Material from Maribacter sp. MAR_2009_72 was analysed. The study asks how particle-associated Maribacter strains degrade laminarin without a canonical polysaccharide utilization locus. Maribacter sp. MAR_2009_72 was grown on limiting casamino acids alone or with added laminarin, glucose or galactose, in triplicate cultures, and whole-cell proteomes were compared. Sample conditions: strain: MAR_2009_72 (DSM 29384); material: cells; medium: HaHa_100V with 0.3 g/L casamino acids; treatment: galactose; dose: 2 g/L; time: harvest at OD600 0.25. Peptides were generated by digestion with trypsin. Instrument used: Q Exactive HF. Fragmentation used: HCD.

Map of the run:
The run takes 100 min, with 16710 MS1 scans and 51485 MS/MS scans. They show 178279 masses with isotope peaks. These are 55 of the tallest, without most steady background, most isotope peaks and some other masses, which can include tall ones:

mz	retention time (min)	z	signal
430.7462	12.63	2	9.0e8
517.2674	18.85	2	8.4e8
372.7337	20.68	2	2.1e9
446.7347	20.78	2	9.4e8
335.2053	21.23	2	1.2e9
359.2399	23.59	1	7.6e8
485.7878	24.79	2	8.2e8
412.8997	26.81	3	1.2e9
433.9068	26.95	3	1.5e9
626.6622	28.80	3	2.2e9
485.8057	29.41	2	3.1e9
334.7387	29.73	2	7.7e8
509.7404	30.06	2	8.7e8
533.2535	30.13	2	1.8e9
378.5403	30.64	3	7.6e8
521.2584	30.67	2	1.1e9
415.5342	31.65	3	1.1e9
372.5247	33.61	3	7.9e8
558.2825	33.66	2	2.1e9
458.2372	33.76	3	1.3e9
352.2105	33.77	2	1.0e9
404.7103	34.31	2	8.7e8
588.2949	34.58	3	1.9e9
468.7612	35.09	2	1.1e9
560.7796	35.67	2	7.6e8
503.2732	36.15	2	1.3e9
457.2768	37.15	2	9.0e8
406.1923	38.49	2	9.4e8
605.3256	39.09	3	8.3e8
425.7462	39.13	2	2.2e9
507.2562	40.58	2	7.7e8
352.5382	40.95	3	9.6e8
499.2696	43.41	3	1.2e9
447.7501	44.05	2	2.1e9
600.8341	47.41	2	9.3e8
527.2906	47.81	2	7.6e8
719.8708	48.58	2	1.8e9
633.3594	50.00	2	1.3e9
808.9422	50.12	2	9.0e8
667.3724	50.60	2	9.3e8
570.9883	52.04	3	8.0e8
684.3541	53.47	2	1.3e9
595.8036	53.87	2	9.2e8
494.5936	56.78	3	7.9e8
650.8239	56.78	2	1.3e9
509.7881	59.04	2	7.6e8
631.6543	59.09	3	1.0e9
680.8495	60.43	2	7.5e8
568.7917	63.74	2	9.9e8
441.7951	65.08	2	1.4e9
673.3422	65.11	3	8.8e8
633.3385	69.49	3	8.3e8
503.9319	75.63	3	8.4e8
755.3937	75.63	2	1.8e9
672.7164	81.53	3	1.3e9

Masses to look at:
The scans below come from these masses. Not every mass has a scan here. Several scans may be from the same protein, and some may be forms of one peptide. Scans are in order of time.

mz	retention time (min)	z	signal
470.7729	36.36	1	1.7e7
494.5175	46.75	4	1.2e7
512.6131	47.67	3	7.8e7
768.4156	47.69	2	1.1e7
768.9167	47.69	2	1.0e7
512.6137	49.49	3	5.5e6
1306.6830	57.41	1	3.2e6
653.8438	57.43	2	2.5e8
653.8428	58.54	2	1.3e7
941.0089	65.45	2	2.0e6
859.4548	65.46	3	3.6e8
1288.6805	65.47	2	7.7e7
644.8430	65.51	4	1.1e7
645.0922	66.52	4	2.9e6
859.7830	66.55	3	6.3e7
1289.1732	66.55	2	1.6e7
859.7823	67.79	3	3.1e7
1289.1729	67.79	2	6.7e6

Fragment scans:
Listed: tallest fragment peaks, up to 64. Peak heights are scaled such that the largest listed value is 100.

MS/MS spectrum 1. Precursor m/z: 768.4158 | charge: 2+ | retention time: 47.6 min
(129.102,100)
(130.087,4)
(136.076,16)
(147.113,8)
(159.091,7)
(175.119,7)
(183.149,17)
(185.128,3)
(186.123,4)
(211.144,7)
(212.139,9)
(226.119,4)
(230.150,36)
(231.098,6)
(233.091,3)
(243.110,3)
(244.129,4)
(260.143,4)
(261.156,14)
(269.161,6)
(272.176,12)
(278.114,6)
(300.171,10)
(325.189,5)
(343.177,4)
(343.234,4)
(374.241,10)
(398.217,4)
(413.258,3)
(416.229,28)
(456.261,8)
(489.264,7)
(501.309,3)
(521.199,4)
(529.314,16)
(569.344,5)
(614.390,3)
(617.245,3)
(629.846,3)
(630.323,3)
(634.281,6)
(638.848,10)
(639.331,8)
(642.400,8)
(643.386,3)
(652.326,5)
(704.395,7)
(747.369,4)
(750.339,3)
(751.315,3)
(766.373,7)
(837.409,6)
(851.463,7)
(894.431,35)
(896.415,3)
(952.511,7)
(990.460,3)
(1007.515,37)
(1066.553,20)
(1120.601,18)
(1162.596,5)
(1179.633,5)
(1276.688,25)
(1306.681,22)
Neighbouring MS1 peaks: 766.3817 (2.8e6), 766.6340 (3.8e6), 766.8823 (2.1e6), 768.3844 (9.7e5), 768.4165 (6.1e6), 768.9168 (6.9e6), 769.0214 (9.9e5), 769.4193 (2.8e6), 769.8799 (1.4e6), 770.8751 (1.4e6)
Annotation: 147.113 = y1, 261.156 = y2, 374.241 = y3, 489.264 = y4, 652.326 = y5, 766.373 = y6, 837.409 = y7, 894.431 = y8, 1007.515 = y9, 1120.601 = y10, 1306.681 = y11, 230.150 = b2, 416.229 = b3, 529.314 = b4, 642.400 = b5, 1162.596 = b10, 129.102 = y1-H2O, 130.087 = y1-NH3, 244.129 = y2-NH3, 212.139 = b2-H2O, 398.217 = b3-H2O, 243.110 = int(GAN), 272.176 = int(WI-CO), 278.114 = int(NY), 300.171 = int(WI), 413.258 = int(WIL), 136.076 = immonium Y, 159.091 = immonium W
First choice: TKWILGANYDINK - confident
Source protein: Iron complex outermembrane recepter protein (SAMN05192545_1577, A0ABY0UEB9, Maribacter dokdonensis)

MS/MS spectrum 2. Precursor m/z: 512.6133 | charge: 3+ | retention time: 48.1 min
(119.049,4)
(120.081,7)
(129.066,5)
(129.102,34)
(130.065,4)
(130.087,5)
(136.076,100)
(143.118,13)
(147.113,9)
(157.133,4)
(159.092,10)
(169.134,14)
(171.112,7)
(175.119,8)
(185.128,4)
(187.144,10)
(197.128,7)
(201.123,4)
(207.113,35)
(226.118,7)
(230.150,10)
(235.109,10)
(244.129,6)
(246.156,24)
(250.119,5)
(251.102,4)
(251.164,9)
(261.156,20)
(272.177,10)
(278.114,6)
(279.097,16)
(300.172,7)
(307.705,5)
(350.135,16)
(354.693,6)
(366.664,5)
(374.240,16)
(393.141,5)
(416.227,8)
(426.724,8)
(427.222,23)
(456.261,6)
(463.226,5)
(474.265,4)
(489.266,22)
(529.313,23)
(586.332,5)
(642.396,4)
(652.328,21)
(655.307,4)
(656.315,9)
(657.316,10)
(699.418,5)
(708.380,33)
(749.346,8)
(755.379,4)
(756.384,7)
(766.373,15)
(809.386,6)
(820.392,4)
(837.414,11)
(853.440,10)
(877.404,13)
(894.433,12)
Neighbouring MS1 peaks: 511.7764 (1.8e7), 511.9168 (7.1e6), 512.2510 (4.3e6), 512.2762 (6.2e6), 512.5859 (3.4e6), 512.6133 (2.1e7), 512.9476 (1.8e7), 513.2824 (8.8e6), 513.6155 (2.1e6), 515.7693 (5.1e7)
The same neutral mass as scan 1, at another charge and at about the same time. Shared peaks include that scan's y1, y2, y3, y4, y5, y6, y7 and y8.
Annotation: 147.113 = y1, 261.156 = y2, 374.240 = y3, 489.266 = y4, 652.328 = y5, 766.373 = y6, 837.414 = y7, 894.433 = y8, 230.150 = b2, 416.227 = b3, 529.313 = b4, 642.396 = b5, 699.418 = b6, 129.102 = y1-H2O, 130.087 = y1-NH3, 244.129 = y2-NH3, 749.346 = y6-NH3, 877.404 = y8-NH3, 129.066 = int(GA), 143.118 = int(LG-CO), 171.112 = int(LG), 250.119 = int(NY-CO), 251.102 = int(YD-CO), 272.177 = int(WI-CO), 278.114 = int(NY), 279.097 = int(YD), 300.172 = int(WI), 393.141 = int(NYD), 136.076 = immonium Y, 159.092 = immonium W
First choice: TKWILGANYDINK - confident
Source protein: Iron complex outermembrane recepter protein (SAMN05192545_1577, A0ABY0UEB9, Maribacter dokdonensis)

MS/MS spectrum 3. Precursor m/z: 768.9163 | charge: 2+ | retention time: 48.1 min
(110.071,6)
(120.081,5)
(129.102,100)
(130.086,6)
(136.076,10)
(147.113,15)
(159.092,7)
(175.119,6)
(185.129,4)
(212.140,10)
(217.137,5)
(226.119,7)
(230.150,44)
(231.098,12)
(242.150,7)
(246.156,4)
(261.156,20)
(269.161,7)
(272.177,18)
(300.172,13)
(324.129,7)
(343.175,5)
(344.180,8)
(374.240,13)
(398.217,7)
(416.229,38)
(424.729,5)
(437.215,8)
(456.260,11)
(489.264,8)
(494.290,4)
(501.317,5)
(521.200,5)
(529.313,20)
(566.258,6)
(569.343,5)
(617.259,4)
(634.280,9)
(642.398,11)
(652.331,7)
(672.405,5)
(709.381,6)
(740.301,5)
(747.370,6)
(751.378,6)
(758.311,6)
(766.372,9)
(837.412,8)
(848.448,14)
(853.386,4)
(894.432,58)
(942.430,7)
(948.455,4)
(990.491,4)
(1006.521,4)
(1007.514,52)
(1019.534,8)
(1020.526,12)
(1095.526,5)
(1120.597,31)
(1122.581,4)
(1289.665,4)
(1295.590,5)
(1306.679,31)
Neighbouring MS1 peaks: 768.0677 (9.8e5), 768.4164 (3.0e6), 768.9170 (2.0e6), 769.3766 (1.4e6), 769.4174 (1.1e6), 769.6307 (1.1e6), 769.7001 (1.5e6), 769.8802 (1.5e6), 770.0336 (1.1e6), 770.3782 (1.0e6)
Annotation: 147.113 = y1, 261.156 = y2, 374.240 = y3, 489.264 = y4, 652.331 = y5, 766.372 = y6, 837.412 = y7, 894.432 = y8, 1007.514 = y9, 1120.597 = y10, 1306.679 = y11, 230.150 = b2, 416.229 = b3, 529.313 = b4, 642.398 = b5, 129.102 = y1-H2O, 130.086 = y1-NH3, 990.491 = y9-NH3, 709.381 = y12-NH3++, 212.140 = b2-H2O, 398.217 = b3-H2O, 501.317 = a4, 242.150 = int(LGA), 272.177 = int(WI-CO), 300.172 = int(WI), 136.076 = immonium Y, 159.092 = immonium W
First choice: TKWILGANYDINK as its M+1 isotope - confident
Source protein: Iron complex outermembrane recepter protein (SAMN05192545_1577, A0ABY0UEB9, Maribacter dokdonensis)

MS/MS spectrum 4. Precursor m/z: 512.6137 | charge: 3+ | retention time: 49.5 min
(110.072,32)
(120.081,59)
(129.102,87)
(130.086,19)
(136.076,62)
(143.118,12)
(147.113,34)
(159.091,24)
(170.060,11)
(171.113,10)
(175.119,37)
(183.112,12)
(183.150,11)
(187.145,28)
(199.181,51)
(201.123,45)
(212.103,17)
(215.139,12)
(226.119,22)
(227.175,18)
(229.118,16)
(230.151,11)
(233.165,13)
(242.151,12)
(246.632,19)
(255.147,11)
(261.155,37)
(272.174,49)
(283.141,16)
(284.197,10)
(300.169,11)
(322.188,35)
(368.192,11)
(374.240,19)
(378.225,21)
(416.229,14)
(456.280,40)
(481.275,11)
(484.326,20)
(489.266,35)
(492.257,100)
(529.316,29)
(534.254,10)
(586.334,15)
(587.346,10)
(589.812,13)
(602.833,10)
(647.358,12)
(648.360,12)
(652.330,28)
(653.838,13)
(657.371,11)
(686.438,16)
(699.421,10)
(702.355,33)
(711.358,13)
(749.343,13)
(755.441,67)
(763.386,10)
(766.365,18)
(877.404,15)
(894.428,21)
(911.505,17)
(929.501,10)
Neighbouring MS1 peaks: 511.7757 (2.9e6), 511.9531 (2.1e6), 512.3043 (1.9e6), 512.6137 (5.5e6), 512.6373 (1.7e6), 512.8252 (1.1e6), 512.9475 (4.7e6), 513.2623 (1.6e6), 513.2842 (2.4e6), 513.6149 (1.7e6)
The same precursor as scan 2. The peaks in common include scan 2's b6, y1, y2, y3, y4, y5, y6 and y8.
Annotation: 147.113 = y1, 261.155 = y2, 374.240 = y3, 489.266 = y4, 652.330 = y5, 766.365 = y6, 894.428 = y8, 653.838 = y11++, 230.151 = b2, 416.229 = b3, 529.316 = b4, 699.421 = b6, 129.102 = y1-H2O, 130.086 = y1-NH3, 749.343 = y6-NH3, 877.404 = y8-NH3, 242.151 = int(LGA), 284.197 = int(ILG), 136.076 = immonium Y, 159.091 = immonium W
First choice: TKWILGANYDINK - confident
Source protein: Iron complex outermembrane recepter protein (SAMN05192545_1577, A0ABY0UEB9, Maribacter dokdonensis)

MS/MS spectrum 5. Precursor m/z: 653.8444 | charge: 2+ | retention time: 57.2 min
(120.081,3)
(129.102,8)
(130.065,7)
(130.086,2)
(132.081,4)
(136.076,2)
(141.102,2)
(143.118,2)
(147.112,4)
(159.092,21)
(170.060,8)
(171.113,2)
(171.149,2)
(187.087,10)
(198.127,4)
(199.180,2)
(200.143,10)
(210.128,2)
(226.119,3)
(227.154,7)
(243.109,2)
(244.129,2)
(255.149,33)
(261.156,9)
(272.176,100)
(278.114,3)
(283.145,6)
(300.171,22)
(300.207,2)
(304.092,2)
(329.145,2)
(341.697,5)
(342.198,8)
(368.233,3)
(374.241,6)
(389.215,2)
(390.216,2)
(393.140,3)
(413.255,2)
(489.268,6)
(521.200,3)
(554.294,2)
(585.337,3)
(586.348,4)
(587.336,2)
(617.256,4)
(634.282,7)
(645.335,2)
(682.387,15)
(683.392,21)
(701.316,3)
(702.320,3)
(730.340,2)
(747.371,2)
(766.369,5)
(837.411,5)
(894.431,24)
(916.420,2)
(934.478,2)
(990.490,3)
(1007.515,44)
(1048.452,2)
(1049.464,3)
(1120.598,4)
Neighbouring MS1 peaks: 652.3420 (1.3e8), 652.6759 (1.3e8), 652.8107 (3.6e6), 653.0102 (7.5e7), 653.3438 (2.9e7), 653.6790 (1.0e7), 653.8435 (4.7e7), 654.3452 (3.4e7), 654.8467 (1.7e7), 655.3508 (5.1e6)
Against scan 1, this peptide measures about 229.14 Da lighter. Recurring here: that scan's y2, y3, y4, y6, y7, y8, y9 and y10. Shifted by that mass: scan 1's b4 to 300.171 (b2 here), b5 to 413.255 (b3 here).
Annotation: 147.112 = y1, 261.156 = y2, 374.241 = y3, 489.268 = y4, 766.369 = y6, 837.411 = y7, 894.431 = y8, 1007.515 = y9, 1120.598 = y10, 300.171 = b2, 413.255 = b3, 129.102 = y1-H2O, 130.086 = y1-NH3, 244.129 = y2-NH3, 990.490 = y9-NH3, 916.420 = b8-NH3, 272.176 = a2, 645.335 = precursor-NH3++, 143.118 = int(LG-CO), 171.113 = int(LG), 243.109 = int(GAN), 278.114 = int(NY), 393.140 = int(NYD), 136.076 = immonium Y, 159.092 = immonium W
First choice: WILGANYDINK - confident
Source protein: Iron complex outermembrane recepter protein (SAMN05192545_1577, A0ABY0UEB9, Maribacter dokdonensis)

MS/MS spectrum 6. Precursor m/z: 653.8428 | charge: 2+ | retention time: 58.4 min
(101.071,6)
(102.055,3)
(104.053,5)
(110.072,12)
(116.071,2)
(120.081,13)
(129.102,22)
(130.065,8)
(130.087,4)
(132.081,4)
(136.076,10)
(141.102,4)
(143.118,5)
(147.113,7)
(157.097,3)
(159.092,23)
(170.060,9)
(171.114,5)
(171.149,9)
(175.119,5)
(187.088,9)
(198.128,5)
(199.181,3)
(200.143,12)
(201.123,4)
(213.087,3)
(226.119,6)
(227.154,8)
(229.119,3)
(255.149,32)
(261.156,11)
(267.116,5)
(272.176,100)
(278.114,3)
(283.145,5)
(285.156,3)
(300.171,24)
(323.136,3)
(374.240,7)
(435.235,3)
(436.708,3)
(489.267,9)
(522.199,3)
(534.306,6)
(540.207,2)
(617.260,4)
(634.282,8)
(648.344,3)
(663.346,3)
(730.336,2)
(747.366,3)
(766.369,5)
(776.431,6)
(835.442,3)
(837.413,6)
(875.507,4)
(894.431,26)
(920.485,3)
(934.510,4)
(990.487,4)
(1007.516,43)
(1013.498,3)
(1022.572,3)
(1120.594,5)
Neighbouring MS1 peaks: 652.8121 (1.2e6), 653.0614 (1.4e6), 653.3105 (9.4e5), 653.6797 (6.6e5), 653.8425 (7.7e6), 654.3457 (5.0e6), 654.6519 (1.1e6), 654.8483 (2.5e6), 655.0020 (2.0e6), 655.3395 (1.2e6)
Same precursor as scan 5. Recurring here: that scan's y2, y3, y4, y6, y7, y8, y9 and y10.
Annotation: 147.113 = y1, 261.156 = y2, 374.240 = y3, 489.267 = y4, 766.369 = y6, 837.413 = y7, 894.431 = y8, 1007.516 = y9, 1120.594 = y10, 300.171 = b2, 129.102 = y1-H2O, 130.087 = y1-NH3, 990.487 = y9-NH3, 272.176 = a2, 143.118 = int(LG-CO), 171.114 = int(LG), 201.123 = int(DI-CO), 229.119 = int(DI), 278.114 = int(NY), 136.076 = immonium Y, 159.092 = immonium W
First choice: WILGANYDINK - confident
Source protein: Iron complex outermembrane recepter protein (SAMN05192545_1577, A0ABY0UEB9, Maribacter dokdonensis)

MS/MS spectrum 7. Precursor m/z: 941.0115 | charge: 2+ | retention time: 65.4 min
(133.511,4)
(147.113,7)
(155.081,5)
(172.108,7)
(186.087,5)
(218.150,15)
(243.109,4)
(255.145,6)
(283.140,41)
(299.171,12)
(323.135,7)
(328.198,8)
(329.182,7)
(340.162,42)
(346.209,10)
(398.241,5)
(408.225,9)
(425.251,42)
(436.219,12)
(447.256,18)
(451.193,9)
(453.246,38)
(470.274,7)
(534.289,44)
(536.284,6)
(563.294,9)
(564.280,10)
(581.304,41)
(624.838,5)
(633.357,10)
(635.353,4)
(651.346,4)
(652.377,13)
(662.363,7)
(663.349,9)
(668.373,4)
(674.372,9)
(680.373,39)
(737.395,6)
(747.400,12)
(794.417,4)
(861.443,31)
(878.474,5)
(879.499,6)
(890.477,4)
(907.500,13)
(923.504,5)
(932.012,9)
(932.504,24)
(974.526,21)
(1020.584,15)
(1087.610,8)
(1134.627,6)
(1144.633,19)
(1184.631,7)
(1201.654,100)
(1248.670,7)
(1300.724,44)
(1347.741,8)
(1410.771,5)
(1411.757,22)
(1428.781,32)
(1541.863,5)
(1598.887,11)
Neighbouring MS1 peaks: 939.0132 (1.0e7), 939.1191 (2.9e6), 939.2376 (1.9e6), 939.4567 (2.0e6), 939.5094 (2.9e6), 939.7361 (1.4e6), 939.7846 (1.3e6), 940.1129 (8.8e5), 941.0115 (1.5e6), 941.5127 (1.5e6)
Annotation: 147.113 = y1, 218.150 = y2, 346.209 = y3, 447.256 = y4, 534.289 = y5, 633.357 = y6, 747.400 = y7, 861.443 = y8, 974.526 = y9, 1087.610 = y10, 1144.633 = y11, 1201.654 = y12, 1300.724 = y13, 1428.781 = y14, 1541.863 = y15, 1598.887 = y16, 155.081 = b2, 283.140 = b3, 340.162 = b4, 453.246 = b5, 581.304 = b6, 680.373 = b7, 737.395 = b8, 794.417 = b9, 907.500 = b10, 1020.584 = b11, 1134.627 = b12, 1248.670 = b13, 1347.741 = b14, 328.198 = y3-H2O, 329.182 = y3-NH3, 1184.631 = y12-NH3, 1410.771 = y14-H2O, 1411.757 = y14-NH3, 323.135 = b4-NH3, 436.219 = b5-NH3, 563.294 = b6-H2O, 564.280 = b6-NH3, 662.363 = b7-H2O, 663.349 = b7-NH3, 890.477 = b10-NH3, 255.145 = a3, 425.251 = a5, 652.377 = a7, 879.499 = a10, 932.012 = precursor-H2O++, 932.504 = precursor-NH3++, 186.087 = int(GQ), 243.109 = int(GQG), 299.171 = int(QGI), 398.241 = int(GIQV)
First choice: PGQGIQVGGLINNVSTQAK - confident
Source protein: Iron complex outermembrane recepter protein (SAMN05192545_1577, A0ABY0UEB9, Maribacter dokdonensis)

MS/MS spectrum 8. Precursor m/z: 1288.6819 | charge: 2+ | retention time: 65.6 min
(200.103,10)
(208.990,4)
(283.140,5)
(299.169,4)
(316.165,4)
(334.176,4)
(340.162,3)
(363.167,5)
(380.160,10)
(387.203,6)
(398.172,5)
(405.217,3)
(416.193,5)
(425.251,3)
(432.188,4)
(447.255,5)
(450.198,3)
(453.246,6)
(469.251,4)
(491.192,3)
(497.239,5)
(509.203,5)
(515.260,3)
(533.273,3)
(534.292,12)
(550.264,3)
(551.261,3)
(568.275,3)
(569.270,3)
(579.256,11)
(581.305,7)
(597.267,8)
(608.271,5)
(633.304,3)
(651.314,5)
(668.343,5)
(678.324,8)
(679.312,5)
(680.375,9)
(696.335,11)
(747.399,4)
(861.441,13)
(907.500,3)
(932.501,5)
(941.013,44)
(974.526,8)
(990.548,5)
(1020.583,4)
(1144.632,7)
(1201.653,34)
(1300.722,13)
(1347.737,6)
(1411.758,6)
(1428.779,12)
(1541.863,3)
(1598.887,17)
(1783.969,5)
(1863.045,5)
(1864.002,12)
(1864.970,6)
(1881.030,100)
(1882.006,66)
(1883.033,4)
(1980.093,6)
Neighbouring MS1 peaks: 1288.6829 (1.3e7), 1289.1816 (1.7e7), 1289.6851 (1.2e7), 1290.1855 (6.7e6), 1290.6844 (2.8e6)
Compared with scan 7, the neutral mass is about 695.34 Da heavier. The two peak together, so the shorter may have broken off the longer in the ion source. Shared peaks include that scan's y8, y9, y11, y12, y13, y14, y15 and y16.
Annotation: 447.255 = y4, 534.292 = y5, 747.399 = y7, 861.441 = y8, 974.526 = y9, 1144.632 = y11, 1201.653 = y12, 1300.722 = y13, 1428.779 = y14, 1541.863 = y15, 1598.887 = y16, 1783.969 = y18, 1881.030 = y19, 941.013 = y19++, 1980.093 = y20, 990.548 = y20++, 200.103 = b2, 363.167 = b3, 450.198 = b4, 597.267 = b5, 696.335 = b6, 1411.758 = y14-NH3, 1864.002 = y19-NH3, 932.501 = y19-NH3++, 432.188 = b4-H2O, 579.256 = b5-H2O, 678.324 = b6-H2O, 679.312 = b6-NH3, 569.270 = a5, 668.343 = a6, 283.140 = int(PGQ), 299.169 = int(QGI), 316.165 = int(SFV-H2O), 334.176 = int(SFV), 340.162 = int(PGQG), 380.160 = int(YSF-H2O), 398.172 = int(YSF), 453.246 = int(PGQGI), 497.239 = int(YSFV), 581.305 = int(PGQGIQ)
First choice: AQYSFVPGQGIQVGGLINNVSTQAK - confident
Source protein: Iron complex outermembrane recepter protein (SAMN05192545_1577, A0ABY0UEB9, Maribacter dokdonensis)

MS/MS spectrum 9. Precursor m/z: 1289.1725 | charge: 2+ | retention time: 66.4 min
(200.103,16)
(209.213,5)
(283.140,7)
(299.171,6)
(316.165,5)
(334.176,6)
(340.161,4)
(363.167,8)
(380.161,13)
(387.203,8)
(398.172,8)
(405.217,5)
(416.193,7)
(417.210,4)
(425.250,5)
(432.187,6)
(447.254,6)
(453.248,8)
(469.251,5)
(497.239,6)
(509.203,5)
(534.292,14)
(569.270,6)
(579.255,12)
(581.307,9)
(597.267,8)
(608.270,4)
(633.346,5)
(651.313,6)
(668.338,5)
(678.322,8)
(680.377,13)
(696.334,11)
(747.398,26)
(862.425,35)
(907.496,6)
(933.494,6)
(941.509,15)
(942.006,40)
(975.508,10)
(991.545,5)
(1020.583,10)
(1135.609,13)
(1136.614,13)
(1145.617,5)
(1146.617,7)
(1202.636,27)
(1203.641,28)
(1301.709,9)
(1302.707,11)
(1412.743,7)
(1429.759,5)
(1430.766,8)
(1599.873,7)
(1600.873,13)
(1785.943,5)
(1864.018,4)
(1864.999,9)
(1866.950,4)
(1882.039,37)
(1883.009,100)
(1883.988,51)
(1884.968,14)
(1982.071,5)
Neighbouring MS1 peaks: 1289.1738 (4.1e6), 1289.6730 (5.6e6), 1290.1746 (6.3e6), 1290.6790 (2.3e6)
Against scan 8, the neutral mass is about 0.98 Da heavier. Shared peaks include that scan's b2, b3, b5, b6, y4, y5 and y7. Shifted by that mass: that scan's y8 to 862.425, y9 to 975.508, y11 to 1145.617, y12 to 1202.636, y13 to 1301.709.
Annotation: 447.254 = y4, 534.292 = y5, 747.398 = y7, 862.425 = y8, 975.508 = y9, 1145.617 = y11, 1202.636 = y12, 1301.709 = y13, 1429.759 = y14, 1599.873 = y16, 941.509 = y19++, 200.103 = b2, 363.167 = b3, 597.267 = b5, 696.334 = b6, 1412.743 = y14-NH3, 432.187 = b4-H2O, 579.255 = b5-H2O, 678.322 = b6-H2O, 569.270 = a5, 668.338 = a6, 283.140 = int(PGQ), 299.171 = int(QGI), 316.165 = int(SFV-H2O), 334.176 = int(SFV), 340.161 = int(PGQG), 380.161 = int(YSF-H2O), 398.172 = int(YSF), 453.248 = int(PGQGI), 497.239 = int(YSFV), 581.307 = int(PGQGIQ), 1146.617 = y11 isotope, 1203.641 = y12 isotope, 1302.707 = y13 isotope, 1430.766 = y14 isotope, 1600.873 = y16 isotope
First choice: AQYSFVPGQGIQVGGLIN[Deamidated]NVSTQAK - confident
Source protein: Iron complex outermembrane recepter protein (SAMN05192545_1577, A0ABY0UEB9, Maribacter dokdonensis)

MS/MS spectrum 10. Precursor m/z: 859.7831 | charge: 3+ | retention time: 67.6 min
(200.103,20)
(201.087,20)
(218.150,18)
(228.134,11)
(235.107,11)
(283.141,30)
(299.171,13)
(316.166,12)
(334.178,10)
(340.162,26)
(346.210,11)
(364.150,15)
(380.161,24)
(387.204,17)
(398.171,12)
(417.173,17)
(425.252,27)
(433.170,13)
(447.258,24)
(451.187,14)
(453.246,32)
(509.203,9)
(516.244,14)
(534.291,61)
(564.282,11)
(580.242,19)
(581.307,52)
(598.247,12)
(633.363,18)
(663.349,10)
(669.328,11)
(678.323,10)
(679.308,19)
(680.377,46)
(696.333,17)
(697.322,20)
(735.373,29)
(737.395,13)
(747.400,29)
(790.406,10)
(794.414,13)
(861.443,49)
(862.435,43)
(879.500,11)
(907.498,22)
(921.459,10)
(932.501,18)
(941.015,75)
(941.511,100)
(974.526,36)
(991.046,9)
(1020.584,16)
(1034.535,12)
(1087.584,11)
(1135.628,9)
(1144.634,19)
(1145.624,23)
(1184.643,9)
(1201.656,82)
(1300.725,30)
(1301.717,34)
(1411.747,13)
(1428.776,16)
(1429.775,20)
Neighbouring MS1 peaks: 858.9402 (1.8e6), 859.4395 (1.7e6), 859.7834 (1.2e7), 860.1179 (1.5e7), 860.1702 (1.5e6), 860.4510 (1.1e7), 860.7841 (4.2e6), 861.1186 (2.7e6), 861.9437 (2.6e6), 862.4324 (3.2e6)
Same neutral mass as scan 9, at another charge. A modification may sit on another residue here, which would move the fragments between the two sites. The peaks in common include scan 9's y4, y5 and y7.
Annotation: 218.150 = y2, 346.210 = y3, 447.258 = y4, 534.291 = y5, 633.363 = y6, 747.400 = y7, 861.443 = y8, 974.526 = y9, 1144.634 = y11, 1201.656 = y12, 1300.725 = y13, 1428.776 = y14, 941.015 = y19++, 201.087 = b2, 364.150 = b3, 451.187 = b4, 598.247 = b5, 697.322 = b6, 1184.643 = y12-NH3, 1411.747 = y14-NH3, 932.501 = y19-NH3++, 433.170 = b4-H2O, 580.242 = b5-H2O, 679.308 = b6-H2O, 669.328 = a6, 200.103 = int(QA), 228.134 = int(QV), 235.107 = int(SF), 283.141 = int(PGQ), 299.171 = int(QGI), 316.166 = int(SFV-H2O), 334.178 = int(SFV), 340.162 = int(PGQG), 380.161 = int(YSF-H2O), 398.171 = int(YSF), 453.246 = int(PGQGI), 581.307 = int(PGQGIQ), 941.511 = y19++ isotope, 1429.775 = y14 isotope
First choice: AQ[Deamidated]YSFVPGQGIQVGGLINNVSTQAK - probable
Source protein: Iron complex outermembrane recepter protein (SAMN05192545_1577, A0ABY0UEB9, Maribacter dokdonensis)

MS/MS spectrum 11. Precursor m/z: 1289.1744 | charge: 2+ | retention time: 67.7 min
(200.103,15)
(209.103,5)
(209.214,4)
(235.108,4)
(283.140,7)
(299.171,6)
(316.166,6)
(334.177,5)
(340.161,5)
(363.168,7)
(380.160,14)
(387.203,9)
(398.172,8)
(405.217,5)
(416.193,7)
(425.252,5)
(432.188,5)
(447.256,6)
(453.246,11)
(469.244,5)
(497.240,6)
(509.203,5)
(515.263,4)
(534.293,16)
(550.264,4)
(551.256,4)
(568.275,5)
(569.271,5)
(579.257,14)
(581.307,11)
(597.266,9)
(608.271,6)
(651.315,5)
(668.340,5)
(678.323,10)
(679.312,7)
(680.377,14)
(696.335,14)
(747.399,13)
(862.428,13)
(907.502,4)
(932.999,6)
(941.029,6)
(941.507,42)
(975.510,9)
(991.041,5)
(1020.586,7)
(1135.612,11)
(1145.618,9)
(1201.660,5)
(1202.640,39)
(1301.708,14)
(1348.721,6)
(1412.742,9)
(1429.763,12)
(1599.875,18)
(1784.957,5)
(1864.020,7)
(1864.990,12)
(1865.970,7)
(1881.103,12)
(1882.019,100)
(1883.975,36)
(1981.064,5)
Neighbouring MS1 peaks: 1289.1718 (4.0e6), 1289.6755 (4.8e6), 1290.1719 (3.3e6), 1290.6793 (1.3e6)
The same precursor as scan 9. Recurring here: that scan's y8, y9, y11, y12, y13, y14, y16 and y19++.
Annotation: 447.256 = y4, 534.293 = y5, 747.399 = y7, 862.428 = y8, 975.510 = y9, 1145.618 = y11, 1202.640 = y12, 1301.708 = y13, 1429.763 = y14, 1599.875 = y16, 1784.957 = y18, 1882.019 = y19, 941.507 = y19++, 1981.064 = y20, 991.041 = y20++, 200.103 = b2, 363.168 = b3, 597.266 = b5, 696.335 = b6, 1412.742 = y14-NH3, 1864.990 = y19-NH3, 932.999 = y19-NH3++, 432.188 = b4-H2O, 579.257 = b5-H2O, 678.323 = b6-H2O, 679.312 = b6-NH3, 569.271 = a5, 668.340 = a6, 235.108 = int(SF), 283.140 = int(PGQ), 299.171 = int(QGI), 316.166 = int(SFV-H2O), 334.177 = int(SFV), 340.161 = int(PGQG), 380.160 = int(YSF-H2O), 398.172 = int(YSF), 453.246 = int(PGQGI), 497.240 = int(YSFV), 581.307 = int(PGQGIQ)
First choice: AQYSFVPGQGIQVGGLIN[Deamidated]NVSTQAK - confident
Source protein: Iron complex outermembrane recepter protein (SAMN05192545_1577, A0ABY0UEB9, Maribacter dokdonensis)

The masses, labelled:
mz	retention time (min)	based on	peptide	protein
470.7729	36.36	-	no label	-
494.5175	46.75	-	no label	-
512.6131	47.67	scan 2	TKWILGANYDINK	Iron complex outermembrane recepter protein (A0ABY0UEB9)
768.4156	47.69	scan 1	TKWILGANYDINK	Iron complex outermembrane recepter protein (A0ABY0UEB9)
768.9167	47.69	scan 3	TKWILGANYDINK as its M+1 isotope	Iron complex outermembrane recepter protein (A0ABY0UEB9)
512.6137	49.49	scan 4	TKWILGANYDINK	Iron complex outermembrane recepter protein (A0ABY0UEB9)
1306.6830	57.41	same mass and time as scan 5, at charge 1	WILGANYDINK	Iron complex outermembrane recepter protein (A0ABY0UEB9)
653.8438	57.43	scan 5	WILGANYDINK	Iron complex outermembrane recepter protein (A0ABY0UEB9)
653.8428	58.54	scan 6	WILGANYDINK	Iron complex outermembrane recepter protein (A0ABY0UEB9)
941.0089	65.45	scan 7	PGQGIQVGGLINNVSTQAK	Iron complex outermembrane recepter protein (A0ABY0UEB9)
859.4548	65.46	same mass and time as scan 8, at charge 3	AQYSFVPGQGIQVGGLINNVSTQAK	Iron complex outermembrane recepter protein (A0ABY0UEB9)
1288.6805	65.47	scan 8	AQYSFVPGQGIQVGGLINNVSTQAK	Iron complex outermembrane recepter protein (A0ABY0UEB9)
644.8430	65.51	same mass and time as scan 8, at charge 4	AQYSFVPGQGIQVGGLINNVSTQAK	Iron complex outermembrane recepter protein (A0ABY0UEB9)
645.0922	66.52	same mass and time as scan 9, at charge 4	AQYSFVPGQGIQVGGLIN[Deamidated]NVSTQAK	Iron complex outermembrane recepter protein (A0ABY0UEB9)
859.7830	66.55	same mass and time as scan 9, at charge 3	AQYSFVPGQGIQVGGLIN[Deamidated]NVSTQAK	Iron complex outermembrane recepter protein (A0ABY0UEB9)
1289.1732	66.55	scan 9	AQYSFVPGQGIQVGGLIN[Deamidated]NVSTQAK	Iron complex outermembrane recepter protein (A0ABY0UEB9)
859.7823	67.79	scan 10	AQ[Deamidated]YSFVPGQGIQVGGLINNVSTQAK	Iron complex outermembrane recepter protein (A0ABY0UEB9)
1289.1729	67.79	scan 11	AQYSFVPGQGIQVGGLIN[Deamidated]NVSTQAK	Iron complex outermembrane recepter protein (A0ABY0UEB9)

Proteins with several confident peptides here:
- Scans 1, 2, 3, 4, 5, 6, 7, 8, 9, 10 and 11: 4 peptides of Iron complex outermembrane recepter protein (SAMN05192545_1577, A0ABY0UEB9, Maribacter dokdonensis). These scans cover residues 731-755 and 902-914 of its 1039 residues.